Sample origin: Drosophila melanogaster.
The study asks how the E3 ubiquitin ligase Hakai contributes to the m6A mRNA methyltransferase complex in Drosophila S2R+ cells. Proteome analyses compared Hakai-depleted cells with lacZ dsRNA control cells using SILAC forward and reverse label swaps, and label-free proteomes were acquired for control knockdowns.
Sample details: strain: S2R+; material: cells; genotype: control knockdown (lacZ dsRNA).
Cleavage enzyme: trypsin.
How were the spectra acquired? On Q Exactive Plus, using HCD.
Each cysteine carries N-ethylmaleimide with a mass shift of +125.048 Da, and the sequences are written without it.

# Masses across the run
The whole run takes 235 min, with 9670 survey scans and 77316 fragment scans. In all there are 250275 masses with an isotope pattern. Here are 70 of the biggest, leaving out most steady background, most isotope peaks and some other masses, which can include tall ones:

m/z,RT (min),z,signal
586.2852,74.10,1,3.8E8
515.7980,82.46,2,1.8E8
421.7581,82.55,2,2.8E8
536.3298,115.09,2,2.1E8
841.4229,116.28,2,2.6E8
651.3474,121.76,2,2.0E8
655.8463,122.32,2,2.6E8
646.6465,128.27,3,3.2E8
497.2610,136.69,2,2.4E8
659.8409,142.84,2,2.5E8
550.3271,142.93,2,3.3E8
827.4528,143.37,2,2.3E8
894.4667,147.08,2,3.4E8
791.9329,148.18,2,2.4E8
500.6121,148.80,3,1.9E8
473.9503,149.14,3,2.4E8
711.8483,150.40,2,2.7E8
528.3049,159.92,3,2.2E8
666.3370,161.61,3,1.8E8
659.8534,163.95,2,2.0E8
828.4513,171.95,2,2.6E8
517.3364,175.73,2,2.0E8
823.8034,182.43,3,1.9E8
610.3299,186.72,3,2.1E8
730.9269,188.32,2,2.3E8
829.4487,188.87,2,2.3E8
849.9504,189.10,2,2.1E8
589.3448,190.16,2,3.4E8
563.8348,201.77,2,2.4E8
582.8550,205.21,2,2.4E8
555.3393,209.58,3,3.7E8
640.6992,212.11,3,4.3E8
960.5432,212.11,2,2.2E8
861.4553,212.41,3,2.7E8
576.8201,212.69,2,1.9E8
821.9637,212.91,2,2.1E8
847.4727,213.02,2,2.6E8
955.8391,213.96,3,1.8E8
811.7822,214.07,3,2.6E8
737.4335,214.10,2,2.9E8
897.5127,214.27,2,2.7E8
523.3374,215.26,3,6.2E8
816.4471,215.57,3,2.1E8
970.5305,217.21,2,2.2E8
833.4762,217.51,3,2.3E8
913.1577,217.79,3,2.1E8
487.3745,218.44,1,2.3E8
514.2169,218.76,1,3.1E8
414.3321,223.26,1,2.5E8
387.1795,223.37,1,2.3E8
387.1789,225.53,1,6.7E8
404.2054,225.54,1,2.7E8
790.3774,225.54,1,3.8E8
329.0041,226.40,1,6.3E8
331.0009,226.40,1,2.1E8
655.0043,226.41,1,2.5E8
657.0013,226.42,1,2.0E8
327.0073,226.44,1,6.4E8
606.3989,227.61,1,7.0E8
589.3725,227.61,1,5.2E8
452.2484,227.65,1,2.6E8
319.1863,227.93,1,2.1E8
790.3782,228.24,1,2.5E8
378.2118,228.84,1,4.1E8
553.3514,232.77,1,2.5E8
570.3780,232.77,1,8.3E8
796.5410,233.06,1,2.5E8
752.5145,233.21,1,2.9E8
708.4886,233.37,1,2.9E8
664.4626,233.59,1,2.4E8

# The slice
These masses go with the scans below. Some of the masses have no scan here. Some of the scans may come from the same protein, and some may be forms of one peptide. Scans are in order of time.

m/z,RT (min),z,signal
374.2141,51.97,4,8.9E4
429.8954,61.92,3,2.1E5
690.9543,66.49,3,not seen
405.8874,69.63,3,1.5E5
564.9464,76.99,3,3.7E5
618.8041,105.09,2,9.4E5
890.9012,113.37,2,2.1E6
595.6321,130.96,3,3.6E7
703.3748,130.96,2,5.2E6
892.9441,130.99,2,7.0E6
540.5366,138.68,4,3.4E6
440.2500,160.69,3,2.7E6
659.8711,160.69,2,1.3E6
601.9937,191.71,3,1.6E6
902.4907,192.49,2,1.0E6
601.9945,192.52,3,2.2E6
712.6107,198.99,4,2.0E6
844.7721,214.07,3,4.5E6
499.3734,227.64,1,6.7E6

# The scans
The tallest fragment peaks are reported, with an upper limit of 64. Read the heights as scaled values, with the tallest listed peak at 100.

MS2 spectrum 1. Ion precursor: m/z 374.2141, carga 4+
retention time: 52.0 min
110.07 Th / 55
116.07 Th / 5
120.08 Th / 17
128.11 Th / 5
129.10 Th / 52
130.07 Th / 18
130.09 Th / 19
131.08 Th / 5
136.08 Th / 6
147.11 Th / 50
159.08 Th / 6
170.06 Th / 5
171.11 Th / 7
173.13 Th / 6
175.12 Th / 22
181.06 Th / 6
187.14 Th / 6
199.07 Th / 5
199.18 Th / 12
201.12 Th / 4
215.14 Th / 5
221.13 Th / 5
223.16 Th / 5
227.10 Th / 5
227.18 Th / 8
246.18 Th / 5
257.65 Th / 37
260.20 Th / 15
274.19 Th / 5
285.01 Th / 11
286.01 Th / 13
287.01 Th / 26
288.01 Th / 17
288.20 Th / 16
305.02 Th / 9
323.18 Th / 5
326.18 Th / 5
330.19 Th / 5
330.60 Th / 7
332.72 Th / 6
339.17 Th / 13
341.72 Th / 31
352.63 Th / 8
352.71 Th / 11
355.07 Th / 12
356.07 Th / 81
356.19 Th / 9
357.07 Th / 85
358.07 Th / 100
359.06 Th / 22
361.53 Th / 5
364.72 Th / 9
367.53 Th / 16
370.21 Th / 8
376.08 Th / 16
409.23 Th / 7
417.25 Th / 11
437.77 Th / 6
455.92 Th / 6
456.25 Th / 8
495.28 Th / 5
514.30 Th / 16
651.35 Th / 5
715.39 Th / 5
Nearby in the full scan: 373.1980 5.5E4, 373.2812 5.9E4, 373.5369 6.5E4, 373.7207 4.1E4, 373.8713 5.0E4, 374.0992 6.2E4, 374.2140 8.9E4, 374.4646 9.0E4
Fragment ions: 175.12 (y1) | 288.20 (y2) | 417.25 (y3) | 514.30 (y4) | 257.65 (y4++) | 651.35 (y5) | 326.18 (y5++) | 455.92 (y11+++) | 110.07 (immonium H) | 456.25 (y11+++ isotope)
Call: KHDHIVLHPEIR
Assignment confidence: 99%
Not ruled out: none
Source protein: Carbohydrate kinase PfkB domain-containing protein (Dmel\CG2794, Q9VPR3)

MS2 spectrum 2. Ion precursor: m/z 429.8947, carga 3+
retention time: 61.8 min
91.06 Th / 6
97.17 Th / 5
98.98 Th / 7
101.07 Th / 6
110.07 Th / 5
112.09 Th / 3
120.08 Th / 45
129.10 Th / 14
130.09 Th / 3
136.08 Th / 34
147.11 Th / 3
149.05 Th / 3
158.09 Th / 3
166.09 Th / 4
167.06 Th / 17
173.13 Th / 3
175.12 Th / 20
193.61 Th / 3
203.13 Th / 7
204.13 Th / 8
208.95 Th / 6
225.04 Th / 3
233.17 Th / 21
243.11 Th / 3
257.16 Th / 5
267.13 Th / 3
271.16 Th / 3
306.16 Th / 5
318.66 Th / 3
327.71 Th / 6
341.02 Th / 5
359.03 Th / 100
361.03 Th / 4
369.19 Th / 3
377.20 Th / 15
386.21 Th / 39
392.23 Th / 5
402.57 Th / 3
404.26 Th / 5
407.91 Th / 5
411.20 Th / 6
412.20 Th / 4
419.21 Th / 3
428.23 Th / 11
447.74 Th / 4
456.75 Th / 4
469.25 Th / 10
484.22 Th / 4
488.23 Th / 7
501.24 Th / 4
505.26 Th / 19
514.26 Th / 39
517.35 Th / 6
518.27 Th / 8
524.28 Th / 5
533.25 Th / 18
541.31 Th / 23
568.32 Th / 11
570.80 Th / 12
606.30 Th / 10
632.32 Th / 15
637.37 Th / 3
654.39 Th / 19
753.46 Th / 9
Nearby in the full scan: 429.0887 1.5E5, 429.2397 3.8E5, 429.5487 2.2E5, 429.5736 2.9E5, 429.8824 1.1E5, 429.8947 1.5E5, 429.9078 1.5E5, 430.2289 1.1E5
Fragment ions: 175.12 (y1) | 404.26 (y3) | 517.35 (y4) | 327.71 (y5++) | 392.23 (y6++) | 456.75 (y7++) | 514.26 (y8++) | 570.80 (y9++) | 158.09 (y1-NH3) | 447.74 (y7-H2O++) | 505.26 (y8-H2O++) | 233.17 (a2) | 110.07 (immonium H) | 112.09 (immonium R-NH3) | 120.08 (immonium F)
Call: FIDEEHLTKR
Assignment confidence: 99%
Not ruled out: none
Source protein: TATA box-binding protein-associated factor RNA polymerase I subunit B (TAF1B, Q9VH20)
Probably co-isolated: KGQNLLVM[+15.9949]PNR [z=3] - 386.21 (y3) | 428.23 (b4) | 533.25 (y4) | 541.31 (b5) | 632.32 (y5) | 654.39 (b6) | 753.46 (b7)

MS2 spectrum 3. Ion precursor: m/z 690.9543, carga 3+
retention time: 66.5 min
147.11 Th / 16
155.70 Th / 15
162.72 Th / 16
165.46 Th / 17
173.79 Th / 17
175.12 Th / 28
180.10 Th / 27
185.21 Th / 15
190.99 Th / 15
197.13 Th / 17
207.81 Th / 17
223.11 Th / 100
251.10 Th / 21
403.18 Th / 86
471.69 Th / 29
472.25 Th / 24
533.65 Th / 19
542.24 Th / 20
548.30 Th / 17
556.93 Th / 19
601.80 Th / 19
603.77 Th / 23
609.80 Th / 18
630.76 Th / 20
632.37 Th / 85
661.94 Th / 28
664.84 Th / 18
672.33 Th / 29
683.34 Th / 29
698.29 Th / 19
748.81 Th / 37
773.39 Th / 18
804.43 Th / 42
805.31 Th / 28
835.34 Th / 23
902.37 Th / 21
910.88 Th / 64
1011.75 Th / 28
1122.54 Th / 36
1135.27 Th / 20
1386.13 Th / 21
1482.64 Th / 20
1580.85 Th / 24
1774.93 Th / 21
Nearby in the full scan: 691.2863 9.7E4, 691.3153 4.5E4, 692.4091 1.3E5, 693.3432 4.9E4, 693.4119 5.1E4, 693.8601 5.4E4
Fragment ions: 175.12 (y1) | 403.18 (y2) | 805.31 (y6) | 471.69 (y7++) | 910.88 (y14++) | 661.94 (y15+++) | 251.10 (b2) | 698.29 (b11++) | 902.37 (y14-NH3++) | 223.11 (a2) | 472.25 (internal-NQTK)
Call: SYDNQTKYEHEASDCR
Assignment confidence: 90%
Not ruled out: none
Source protein: Methylcytosine dioxygenase TET (Tet, M9NEY8)

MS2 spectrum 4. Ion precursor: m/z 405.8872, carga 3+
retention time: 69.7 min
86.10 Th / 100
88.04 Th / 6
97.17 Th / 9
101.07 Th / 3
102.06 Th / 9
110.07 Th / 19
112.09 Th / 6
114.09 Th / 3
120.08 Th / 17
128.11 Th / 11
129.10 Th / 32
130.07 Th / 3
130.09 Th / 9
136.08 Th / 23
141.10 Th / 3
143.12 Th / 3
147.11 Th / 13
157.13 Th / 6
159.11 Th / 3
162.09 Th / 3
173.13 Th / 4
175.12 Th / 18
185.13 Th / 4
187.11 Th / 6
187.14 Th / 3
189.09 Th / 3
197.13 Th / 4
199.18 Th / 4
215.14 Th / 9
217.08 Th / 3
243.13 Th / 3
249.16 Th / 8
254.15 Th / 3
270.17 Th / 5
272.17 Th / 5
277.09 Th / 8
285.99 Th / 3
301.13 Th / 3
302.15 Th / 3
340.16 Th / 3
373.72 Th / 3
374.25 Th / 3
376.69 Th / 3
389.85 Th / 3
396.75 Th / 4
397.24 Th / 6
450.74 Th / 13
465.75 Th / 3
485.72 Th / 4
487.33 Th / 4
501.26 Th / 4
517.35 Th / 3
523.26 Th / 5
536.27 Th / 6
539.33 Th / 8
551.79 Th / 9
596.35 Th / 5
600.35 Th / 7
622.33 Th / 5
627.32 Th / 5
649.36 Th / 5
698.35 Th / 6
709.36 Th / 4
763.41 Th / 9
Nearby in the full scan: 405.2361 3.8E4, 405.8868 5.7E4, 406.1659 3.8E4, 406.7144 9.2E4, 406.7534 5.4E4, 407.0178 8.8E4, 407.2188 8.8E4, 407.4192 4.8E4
Fragment ions: 175.12 (y1) | 272.17 (y2) | 600.35 (y5) | 763.41 (y6) | 450.74 (y7++) | 501.26 (y8++) | 551.79 (y9++) | 215.14 (b2) | 197.13 (b2-H2O) | 187.14 (a2) | 301.13 (internal-HY) | 340.16 (internal-TTH) | 86.10 (immonium L/I) | 110.07 (immonium H) | 112.09 (immonium R-NH3) | 136.08 (immonium Y)
Call: ITTHYTLNPR
Assignment confidence: 99%
Not ruled out: none
Source protein: Electron transfer flavoprotein-ubiquinone oxidoreductase (Etf-QO, Q7JWF1)

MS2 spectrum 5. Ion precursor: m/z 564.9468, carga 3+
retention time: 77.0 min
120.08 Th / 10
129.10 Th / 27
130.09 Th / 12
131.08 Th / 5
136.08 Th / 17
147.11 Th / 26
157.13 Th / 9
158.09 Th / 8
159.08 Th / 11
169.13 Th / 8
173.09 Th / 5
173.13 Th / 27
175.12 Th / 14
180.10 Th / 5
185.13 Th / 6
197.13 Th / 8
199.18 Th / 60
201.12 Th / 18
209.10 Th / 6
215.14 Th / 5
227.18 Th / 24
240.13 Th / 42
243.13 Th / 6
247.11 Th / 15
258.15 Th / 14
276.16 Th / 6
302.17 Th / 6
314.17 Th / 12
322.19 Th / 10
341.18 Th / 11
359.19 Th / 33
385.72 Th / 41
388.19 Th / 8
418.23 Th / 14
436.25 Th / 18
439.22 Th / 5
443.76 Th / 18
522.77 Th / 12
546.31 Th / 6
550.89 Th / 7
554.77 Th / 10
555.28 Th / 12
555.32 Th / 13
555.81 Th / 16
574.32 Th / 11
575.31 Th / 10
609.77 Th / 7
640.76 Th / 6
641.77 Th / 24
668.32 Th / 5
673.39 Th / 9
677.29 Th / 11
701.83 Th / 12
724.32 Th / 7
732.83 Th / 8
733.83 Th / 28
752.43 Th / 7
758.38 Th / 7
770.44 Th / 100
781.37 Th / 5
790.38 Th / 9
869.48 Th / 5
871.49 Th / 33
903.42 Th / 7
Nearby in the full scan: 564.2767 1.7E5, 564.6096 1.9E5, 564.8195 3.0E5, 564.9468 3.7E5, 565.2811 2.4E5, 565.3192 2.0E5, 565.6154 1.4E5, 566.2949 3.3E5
Fragment ions: no assignments
Call: unassigned

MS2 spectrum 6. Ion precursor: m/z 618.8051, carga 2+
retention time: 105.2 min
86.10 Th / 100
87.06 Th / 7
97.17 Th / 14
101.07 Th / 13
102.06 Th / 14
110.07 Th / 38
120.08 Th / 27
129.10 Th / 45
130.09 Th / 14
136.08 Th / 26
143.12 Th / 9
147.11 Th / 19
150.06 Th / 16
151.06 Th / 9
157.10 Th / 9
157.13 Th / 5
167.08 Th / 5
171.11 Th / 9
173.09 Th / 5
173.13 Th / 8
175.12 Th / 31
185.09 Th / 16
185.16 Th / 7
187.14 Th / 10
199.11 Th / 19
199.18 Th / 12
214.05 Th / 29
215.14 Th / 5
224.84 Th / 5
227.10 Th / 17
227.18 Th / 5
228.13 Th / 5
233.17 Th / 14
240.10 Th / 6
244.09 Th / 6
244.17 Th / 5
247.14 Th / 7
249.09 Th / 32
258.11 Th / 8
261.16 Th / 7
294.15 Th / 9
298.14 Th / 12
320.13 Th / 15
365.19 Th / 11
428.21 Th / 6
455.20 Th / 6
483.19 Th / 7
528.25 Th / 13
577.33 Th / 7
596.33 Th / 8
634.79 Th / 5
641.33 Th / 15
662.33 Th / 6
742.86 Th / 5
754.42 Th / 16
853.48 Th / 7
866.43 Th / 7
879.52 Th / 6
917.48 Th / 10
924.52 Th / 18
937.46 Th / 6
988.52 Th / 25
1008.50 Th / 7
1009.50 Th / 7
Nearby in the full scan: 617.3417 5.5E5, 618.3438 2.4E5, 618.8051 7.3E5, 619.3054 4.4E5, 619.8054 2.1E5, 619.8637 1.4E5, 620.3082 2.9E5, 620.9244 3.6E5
Fragment ions: 147.11 (y1) | 294.15 (y2) | 365.19 (y3) | 528.25 (y4) | 641.33 (y5) | 754.42 (y6) | 917.48 (y7) | 988.52 (y8) | 249.09 (b2) | 320.13 (b3) | 483.19 (b4) | 129.10 (y1-H2O) | 130.09 (y1-NH3) | 577.33 (y5-CH4SO) | 853.48 (y7-CH4SO) | 924.52 (y8-CH4SO) | 185.09 (b2-CH4SO) | 455.20 (a4) | 86.10 (immonium L/I) | 136.08 (immonium Y)
Call: TM[+15.9949]AYILYAM[+15.9949]K
Assignment confidence: 99%
Not ruled out: none
Source protein: TATA box-binding protein-associated factor RNA polymerase I subunit B (TAF1B, Q9VH20)

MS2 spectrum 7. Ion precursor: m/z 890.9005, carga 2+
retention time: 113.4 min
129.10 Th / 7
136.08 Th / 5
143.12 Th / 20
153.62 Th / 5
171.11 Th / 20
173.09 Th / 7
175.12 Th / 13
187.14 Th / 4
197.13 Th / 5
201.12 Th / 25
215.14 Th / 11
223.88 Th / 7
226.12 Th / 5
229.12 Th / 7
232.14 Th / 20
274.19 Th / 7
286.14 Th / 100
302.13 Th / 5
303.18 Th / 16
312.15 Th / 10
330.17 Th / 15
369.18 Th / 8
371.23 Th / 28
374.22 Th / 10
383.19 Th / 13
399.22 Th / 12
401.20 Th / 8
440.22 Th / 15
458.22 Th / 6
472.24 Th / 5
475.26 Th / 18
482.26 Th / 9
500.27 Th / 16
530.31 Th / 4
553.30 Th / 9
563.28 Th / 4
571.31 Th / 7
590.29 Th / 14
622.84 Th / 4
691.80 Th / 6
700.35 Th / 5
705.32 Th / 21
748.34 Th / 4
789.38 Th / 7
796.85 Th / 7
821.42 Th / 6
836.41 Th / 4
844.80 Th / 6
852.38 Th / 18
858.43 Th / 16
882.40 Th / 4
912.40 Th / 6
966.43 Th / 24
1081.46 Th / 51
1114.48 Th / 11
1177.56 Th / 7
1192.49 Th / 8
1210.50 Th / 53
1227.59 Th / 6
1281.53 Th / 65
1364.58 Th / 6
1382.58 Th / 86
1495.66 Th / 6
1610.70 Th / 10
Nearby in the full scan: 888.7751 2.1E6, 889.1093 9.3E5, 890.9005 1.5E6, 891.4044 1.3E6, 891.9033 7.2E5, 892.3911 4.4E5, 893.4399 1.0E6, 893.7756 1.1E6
Fragment ions: 175.12 (y1) | 232.14 (y2) | 303.18 (y3) | 374.22 (y4) | 475.26 (y5) | 590.29 (y6) | 705.32 (y7) | 852.38 (y8) | 966.43 (y9) | 1081.46 (y10) | 1210.50 (y11) | 1281.53 (y12) | 1382.58 (y13) | 691.80 (y13++) | 1495.66 (y14) | 748.34 (y14++) | 1610.70 (y15) | 171.11 (b2) | 286.14 (b3) | 399.22 (b4) | 500.27 (b5) | 571.31 (b6) | 700.35 (b7) | 1192.49 (y11-H2O) | 1364.58 (y13-H2O) | 796.85 (y15-H2O++) | 482.26 (b5-H2O) | 553.30 (b6-H2O) | 143.12 (a2) | 371.23 (a4) | 173.09 (internal-TA) | 187.14 (internal-IT-CO) | 197.13 (internal-IT-H2O) | 201.12 (internal-DI-CO) | 215.14 (internal-IT) | 229.12 (internal-DI) | 302.13 (internal-TAE) | 312.15 (internal-DIT-H2O) | 330.17 (internal-DIT) | 401.20 (internal-DITA)
Call: AVDITAEDNFDDTAAGR
Assignment confidence: 99%
Not ruled out: none
Source protein: TATA box-binding protein-associated factor RNA polymerase I subunit B (TAF1B, Q9VH20)

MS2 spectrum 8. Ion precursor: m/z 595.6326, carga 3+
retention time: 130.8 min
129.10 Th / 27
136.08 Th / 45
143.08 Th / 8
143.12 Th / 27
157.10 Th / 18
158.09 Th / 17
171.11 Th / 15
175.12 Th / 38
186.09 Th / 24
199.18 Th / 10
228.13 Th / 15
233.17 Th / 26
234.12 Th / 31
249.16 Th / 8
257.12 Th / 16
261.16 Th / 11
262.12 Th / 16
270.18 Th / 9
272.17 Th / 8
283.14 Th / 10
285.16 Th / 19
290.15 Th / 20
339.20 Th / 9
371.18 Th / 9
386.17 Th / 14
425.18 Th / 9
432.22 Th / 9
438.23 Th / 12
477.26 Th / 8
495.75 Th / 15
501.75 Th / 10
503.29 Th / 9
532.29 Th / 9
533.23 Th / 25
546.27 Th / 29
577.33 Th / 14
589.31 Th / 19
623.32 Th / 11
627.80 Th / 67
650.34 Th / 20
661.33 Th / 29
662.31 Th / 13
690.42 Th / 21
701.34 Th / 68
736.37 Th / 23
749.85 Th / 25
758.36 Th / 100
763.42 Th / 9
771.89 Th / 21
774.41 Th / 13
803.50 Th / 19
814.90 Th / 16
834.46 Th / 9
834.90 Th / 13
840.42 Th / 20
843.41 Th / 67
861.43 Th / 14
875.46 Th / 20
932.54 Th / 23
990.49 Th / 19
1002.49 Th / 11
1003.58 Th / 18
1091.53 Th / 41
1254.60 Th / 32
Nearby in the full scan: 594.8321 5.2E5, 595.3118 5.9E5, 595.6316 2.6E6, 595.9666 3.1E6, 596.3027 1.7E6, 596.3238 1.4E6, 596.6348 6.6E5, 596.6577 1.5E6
Fragment ions: 175.12 (y1) | 290.15 (y2) | 143.08 (b2) | 285.16 (b4) | 840.42 (b11) | 158.09 (y1-NH3)
Call: AAAAAAAAAEAAAEIDRDR
Assignment confidence: 90%
Not ruled out: none
Source protein: Methylcytosine dioxygenase TET (Tet, M9NEY8)

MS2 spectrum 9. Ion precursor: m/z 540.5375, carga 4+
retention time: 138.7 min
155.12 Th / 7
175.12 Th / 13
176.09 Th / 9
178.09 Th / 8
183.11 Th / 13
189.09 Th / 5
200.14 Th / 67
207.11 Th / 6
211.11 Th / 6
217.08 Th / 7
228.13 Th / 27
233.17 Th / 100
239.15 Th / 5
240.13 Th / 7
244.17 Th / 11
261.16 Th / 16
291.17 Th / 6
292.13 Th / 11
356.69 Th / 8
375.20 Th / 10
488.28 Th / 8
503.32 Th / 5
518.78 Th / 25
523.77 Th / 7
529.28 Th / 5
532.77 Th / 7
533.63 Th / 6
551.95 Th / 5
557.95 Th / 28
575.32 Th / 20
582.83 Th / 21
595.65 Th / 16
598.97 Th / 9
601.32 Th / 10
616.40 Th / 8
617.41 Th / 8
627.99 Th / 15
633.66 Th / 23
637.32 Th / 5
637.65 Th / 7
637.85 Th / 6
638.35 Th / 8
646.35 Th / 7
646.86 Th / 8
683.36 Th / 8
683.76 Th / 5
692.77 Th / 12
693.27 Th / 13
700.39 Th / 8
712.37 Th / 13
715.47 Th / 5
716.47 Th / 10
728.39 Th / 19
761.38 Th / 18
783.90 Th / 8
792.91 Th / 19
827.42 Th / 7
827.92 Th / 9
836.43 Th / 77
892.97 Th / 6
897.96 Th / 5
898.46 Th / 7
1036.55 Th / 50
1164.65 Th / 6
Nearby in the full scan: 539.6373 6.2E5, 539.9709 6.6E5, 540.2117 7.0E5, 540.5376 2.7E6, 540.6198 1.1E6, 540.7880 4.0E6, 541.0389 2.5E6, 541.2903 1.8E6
Fragment ions: 175.12 (y1) | 712.37 (y6) | 356.69 (y6++) | 1036.55 (y9) | 518.78 (y9++) | 1164.65 (y10) | 582.83 (y10++) | 646.86 (y11++) | 728.39 (y12++) | 633.66 (y16+++) | 261.16 (b2) | 375.20 (b3) | 488.28 (b4) | 575.32 (b5) | 792.91 (b13++) | 836.43 (b14++) | 557.95 (b14+++) | 892.97 (b15++) | 595.65 (b15+++) | 637.85 (y11-H2O++) | 638.35 (y11-NH3++) | 783.90 (b13-H2O++) | 827.42 (b14-H2O++) | 827.92 (b14-NH3++) | 233.17 (a2) | 189.09 (internal-SE-CO) | 200.14 (internal-IN-CO) | 217.08 (internal-SE) | 228.13 (internal-IN) | 292.13 (internal-YQ)
Call: FINLSEYQKPNLHSLAER
Assignment confidence: 99%
Not ruled out: none
Source protein: TATA box-binding protein-associated factor RNA polymerase I subunit B (TAF1B, Q9VH20)

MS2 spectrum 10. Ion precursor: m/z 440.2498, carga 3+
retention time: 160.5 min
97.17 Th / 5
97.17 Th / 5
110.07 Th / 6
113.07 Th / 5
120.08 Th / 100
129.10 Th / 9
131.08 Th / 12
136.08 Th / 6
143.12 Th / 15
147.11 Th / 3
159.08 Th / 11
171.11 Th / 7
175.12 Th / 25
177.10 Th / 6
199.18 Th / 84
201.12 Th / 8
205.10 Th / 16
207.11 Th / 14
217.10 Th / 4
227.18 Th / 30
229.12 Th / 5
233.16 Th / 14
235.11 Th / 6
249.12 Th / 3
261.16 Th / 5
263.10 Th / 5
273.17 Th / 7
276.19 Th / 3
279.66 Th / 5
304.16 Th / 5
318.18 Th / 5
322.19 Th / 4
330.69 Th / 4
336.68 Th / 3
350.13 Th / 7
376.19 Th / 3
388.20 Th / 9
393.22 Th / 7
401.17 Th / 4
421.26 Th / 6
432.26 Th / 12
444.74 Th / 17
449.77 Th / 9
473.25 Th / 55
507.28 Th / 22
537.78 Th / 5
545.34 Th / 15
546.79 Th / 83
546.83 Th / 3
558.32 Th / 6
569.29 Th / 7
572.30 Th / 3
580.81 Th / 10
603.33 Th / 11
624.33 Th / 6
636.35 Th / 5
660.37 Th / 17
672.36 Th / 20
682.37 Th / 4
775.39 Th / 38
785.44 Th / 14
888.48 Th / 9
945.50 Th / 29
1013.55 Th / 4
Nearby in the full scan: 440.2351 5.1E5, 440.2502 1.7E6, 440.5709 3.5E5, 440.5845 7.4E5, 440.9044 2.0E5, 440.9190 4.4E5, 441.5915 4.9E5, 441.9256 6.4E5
Fragment ions: 175.12 (y1) | 304.16 (y2) | 432.26 (y3) | 545.34 (y4) | 273.17 (y4++) | 660.37 (y5) | 330.69 (y5++) | 775.39 (y6) | 388.20 (y6++) | 888.48 (y7) | 444.74 (y7++) | 945.50 (y8) | 473.25 (y8++) | 546.79 (y9++) | 603.33 (y10++) | 227.18 (b2) | 537.78 (y9-H2O++) | 199.18 (a2) | 143.12 (internal-GL-CO) | 171.11 (internal-GL) | 177.10 (internal-FG-CO) | 201.12 (internal-LD-CO) | 205.10 (internal-FG) | 229.12 (internal-LD) | 233.16 (internal-LF-CO) | 261.16 (internal-LF) | 318.18 (internal-LFG) | 401.17 (internal-GLDD) | 120.08 (immonium F)
Call: LLFGLDDLKER
Assignment confidence: 99%
Not ruled out: none
Source protein: TATA box-binding protein-associated factor RNA polymerase I subunit B (TAF1B, Q9VH20)
Probably co-isolated: ASFDIINHFVR [z=3] - 159.08 (b2) | 421.26 (y3) | 558.32 (y4) | 672.36 (y5) | 785.44 (y6) | 1013.55 (y8)

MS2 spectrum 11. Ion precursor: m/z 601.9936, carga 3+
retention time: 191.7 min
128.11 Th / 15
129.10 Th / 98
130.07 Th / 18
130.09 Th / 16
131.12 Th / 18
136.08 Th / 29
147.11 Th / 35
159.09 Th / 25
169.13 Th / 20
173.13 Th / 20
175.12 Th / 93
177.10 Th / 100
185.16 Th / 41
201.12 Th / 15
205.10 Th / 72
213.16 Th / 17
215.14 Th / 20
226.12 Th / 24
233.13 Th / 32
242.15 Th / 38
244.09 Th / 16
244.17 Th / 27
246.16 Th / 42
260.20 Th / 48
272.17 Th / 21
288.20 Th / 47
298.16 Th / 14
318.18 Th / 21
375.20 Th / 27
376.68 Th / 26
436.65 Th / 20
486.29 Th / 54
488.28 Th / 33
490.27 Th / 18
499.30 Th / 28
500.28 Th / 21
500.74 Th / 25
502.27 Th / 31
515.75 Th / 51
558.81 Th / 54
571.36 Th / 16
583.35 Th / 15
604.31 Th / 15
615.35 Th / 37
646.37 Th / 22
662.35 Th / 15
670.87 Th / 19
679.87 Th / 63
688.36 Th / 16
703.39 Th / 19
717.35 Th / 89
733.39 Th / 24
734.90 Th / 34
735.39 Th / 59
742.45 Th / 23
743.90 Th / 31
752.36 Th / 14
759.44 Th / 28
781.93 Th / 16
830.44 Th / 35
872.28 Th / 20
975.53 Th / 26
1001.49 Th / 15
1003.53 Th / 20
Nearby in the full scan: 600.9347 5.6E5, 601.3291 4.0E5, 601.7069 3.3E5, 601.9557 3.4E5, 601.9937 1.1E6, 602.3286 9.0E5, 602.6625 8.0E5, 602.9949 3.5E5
Fragment ions: 147.11 (y1) | 260.20 (y2) | 486.29 (y4) | 742.45 (y7) | 1003.53 (y9) | 502.27 (y9++) | 558.81 (y10++) | 615.35 (y11++) | 679.87 (y12++) | 743.90 (y13++) | 205.10 (b2) | 318.18 (b3) | 129.10 (y1-H2O) | 130.09 (y1-NH3) | 583.35 (y11-CH4SO++) | 670.87 (y12-H2O++) | 734.90 (y13-H2O++) | 735.39 (y13-NH3++) | 177.10 (a2)
Call: GFLQELLNM[+15.9949]GAKPELK
Assignment confidence: 99%
Not ruled out: none
Source protein: TATA box-binding protein-associated factor RNA polymerase I subunit B (TAF1B, Q9VH20)

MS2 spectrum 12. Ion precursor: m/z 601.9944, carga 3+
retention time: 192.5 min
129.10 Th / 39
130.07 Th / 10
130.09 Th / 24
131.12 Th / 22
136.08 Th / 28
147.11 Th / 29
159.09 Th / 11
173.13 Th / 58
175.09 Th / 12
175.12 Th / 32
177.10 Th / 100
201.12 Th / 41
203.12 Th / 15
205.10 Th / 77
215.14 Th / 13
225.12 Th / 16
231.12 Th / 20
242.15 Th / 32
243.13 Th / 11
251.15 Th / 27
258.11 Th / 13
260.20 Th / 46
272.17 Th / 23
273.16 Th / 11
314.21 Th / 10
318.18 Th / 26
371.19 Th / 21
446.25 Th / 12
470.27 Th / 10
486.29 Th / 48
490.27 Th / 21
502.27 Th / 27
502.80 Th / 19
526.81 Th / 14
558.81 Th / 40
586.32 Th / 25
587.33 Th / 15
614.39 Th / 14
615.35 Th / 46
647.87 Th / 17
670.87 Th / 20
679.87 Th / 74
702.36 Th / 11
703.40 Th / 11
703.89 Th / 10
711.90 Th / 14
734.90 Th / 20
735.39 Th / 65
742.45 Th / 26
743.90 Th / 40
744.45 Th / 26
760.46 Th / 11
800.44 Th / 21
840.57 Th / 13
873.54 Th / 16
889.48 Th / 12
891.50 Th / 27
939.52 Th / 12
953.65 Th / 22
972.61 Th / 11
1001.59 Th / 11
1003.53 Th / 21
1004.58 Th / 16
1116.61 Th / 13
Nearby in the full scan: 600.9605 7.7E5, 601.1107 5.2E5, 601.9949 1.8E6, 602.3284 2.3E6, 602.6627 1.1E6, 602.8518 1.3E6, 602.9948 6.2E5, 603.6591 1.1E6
Same precursor as scan 11. The peaks in common include scan 11's y4, y7, y9, y9++, y10++, y11++, y12++ and y13++.
Fragment ions: 147.11 (y1) | 260.20 (y2) | 486.29 (y4) | 614.39 (y5) | 742.45 (y7) | 889.48 (y8) | 1003.53 (y9) | 502.27 (y9++) | 1116.61 (y10) | 558.81 (y10++) | 615.35 (y11++) | 679.87 (y12++) | 743.90 (y13++) | 800.44 (y14++) | 205.10 (b2) | 318.18 (b3) | 129.10 (y1-H2O) | 130.09 (y1-NH3) | 939.52 (y9-CH4SO) | 470.27 (y9-CH4SO++) | 526.81 (y10-CH4SO++) | 647.87 (y12-CH4SO++) | 670.87 (y12-H2O++) | 711.90 (y13-CH4SO++) | 734.90 (y13-H2O++) | 735.39 (y13-NH3++) | 177.10 (a2) | 215.14 (internal-EL-CO) | 225.12 (internal-EL-H2O) | 242.15 (internal-LQ) | 243.13 (internal-EL) | 258.11 (internal-QE) | 371.19 (internal-LQE)
Call: GFLQELLNM[+15.9949]GAKPELK
Assignment confidence: 99%
Not ruled out: none
Source protein: TATA box-binding protein-associated factor RNA polymerase I subunit B (TAF1B, Q9VH20)

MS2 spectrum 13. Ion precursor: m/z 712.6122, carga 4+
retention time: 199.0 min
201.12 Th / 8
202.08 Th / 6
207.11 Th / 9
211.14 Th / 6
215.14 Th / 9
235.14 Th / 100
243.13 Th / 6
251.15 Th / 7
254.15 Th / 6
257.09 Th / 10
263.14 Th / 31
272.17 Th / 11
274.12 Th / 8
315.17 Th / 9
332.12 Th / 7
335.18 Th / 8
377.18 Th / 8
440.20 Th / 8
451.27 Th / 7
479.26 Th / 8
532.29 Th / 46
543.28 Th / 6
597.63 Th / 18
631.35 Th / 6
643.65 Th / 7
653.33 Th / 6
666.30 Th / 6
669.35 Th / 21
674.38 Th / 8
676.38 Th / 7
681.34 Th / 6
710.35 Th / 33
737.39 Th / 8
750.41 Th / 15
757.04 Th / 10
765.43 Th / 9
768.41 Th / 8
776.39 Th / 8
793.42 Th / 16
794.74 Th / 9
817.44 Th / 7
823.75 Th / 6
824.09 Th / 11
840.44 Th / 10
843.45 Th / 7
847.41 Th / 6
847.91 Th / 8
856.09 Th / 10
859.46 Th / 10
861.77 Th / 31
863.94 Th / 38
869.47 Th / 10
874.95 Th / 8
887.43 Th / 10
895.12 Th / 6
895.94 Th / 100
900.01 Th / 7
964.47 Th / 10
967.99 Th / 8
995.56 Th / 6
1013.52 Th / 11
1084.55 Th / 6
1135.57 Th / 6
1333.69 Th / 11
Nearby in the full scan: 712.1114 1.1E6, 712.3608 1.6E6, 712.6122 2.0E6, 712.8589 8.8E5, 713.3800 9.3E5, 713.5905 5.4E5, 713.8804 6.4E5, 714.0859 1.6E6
Fragment ions: 272.17 (y2) | 532.29 (y4) | 669.35 (y5) | 335.18 (y5++) | 768.41 (y6) | 869.47 (y7) | 847.41 (y14++) | 895.94 (y15++) | 597.63 (y15+++) | 964.47 (y16++) | 757.04 (y19+++) | 794.74 (y20+++) | 823.75 (y21+++) | 861.77 (y22+++) | 263.14 (b2) | 377.18 (b3) | 863.94 (y15-CH4SO++) | 887.43 (y15-NH3++) | 235.14 (a2) | 201.12 (internal-SL) | 202.08 (internal-NS) | 251.15 (internal-LH) | 315.17 (internal-NSL) | 479.26 (internal-LDLH) | 824.09 (y21+++ isotope) | 847.91 (y14++ isotope)
Call: YVNSLLDLHPPTFFNAM[+15.9949]TVHPYPR via the M+2 peak
Assignment confidence: 98%
Not ruled out: none
Source protein: TATA box-binding protein-associated factor RNA polymerase I subunit B (TAF1B, Q9VH20)

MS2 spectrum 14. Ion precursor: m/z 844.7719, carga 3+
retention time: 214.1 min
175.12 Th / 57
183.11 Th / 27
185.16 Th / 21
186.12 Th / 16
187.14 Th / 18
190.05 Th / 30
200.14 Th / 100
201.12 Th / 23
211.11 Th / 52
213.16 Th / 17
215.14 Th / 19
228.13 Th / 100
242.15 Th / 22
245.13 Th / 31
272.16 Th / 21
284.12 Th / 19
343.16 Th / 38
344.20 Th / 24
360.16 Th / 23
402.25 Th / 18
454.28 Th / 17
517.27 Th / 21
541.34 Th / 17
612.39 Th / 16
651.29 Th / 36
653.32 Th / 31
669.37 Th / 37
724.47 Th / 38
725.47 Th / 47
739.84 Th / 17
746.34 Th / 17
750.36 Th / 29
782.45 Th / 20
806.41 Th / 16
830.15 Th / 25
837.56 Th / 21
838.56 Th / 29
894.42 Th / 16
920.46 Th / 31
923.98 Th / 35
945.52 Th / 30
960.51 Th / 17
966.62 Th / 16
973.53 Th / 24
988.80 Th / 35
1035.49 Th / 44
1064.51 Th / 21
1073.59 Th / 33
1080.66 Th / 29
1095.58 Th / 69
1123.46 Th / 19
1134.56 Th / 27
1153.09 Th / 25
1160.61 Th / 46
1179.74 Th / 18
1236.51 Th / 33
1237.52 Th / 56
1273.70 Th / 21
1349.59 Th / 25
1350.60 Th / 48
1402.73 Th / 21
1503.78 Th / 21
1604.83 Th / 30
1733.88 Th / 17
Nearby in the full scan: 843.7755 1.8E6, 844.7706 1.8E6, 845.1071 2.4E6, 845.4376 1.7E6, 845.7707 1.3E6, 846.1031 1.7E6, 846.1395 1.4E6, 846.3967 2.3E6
Fragment ions: 454.28 (y4) | 669.37 (y6) | 782.45 (y7) | 945.52 (y8) | 1073.59 (y9) | 1160.61 (y10) | 1273.70 (y11) | 1402.73 (y12) | 1503.78 (y13) | 1604.83 (y14) | 1733.88 (y15) | 923.98 (y16++) | 973.53 (y17++) | 1095.58 (y19++) | 1153.09 (y20++) | 228.13 (b2) | 343.16 (b3) | 211.11 (b2-NH3) | 200.14 (a2) | 344.20 (internal-PFV) | 360.16 (internal-DPF)
Call: NLDPFVLETTELSQYLSQHGLK
Assignment confidence: 99%
Not ruled out: none
Source protein: TATA box-binding protein-associated factor RNA polymerase I subunit B (TAF1B, Q9VH20)

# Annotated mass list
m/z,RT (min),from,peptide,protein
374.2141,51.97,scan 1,KHDHIVLHPEIR,Carbohydrate kinase PfkB domain-containing protein (Q9VPR3)
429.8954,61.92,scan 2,FIDEEHLTKR,TAF1B
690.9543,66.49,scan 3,SYDNQTKYEHEASDCR,Tet
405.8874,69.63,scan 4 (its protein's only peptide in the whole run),ITTHYTLNPR,Etf-QO (rests on one peptide)
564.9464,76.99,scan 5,no label,-
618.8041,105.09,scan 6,TM[+15.9949]AYILYAM[+15.9949]K,TAF1B
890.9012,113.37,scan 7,AVDITAEDNFDDTAAGR,TAF1B
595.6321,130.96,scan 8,AAAAAAAAAEAAAEIDRDR,Tet
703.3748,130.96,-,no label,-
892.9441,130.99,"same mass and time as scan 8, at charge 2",AAAAAAAAAEAAAEIDRDR,Tet
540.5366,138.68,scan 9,FINLSEYQKPNLHSLAER,TAF1B
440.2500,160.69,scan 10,LLFGLDDLKER,TAF1B
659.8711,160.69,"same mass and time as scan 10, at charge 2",LLFGLDDLKER,TAF1B
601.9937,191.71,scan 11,GFLQELLNM[+15.9949]GAKPELK,TAF1B
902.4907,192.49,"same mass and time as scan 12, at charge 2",GFLQELLNM[+15.9949]GAKPELK,TAF1B
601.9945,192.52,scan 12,GFLQELLNM[+15.9949]GAKPELK,TAF1B
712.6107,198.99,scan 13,YVNSLLDLHPPTFFNAM[+15.9949]TVHPYPR via the M+2 peak,TAF1B
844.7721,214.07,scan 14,NLDPFVLETTELSQYLSQHGLK,TAF1B
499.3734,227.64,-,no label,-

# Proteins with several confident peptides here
- Scans 2, 6, 7, 9, 10, 11, 12, 13 and 14: 8 peptides of TATA box-binding protein-associated factor RNA polymerase I subunit B (TAF1B, Q9VH20). These scans cover residues 44-60, 92-107, 288-297, 342-359, 373-396, 401-421 and 585-606 of its 872 residues.
- Scans 3 and 8: 2 peptides of Methylcytosine dioxygenase TET (Tet, M9NEY8). These scans cover residues 1301-1319 and 1848-1863 of its 2860 residues.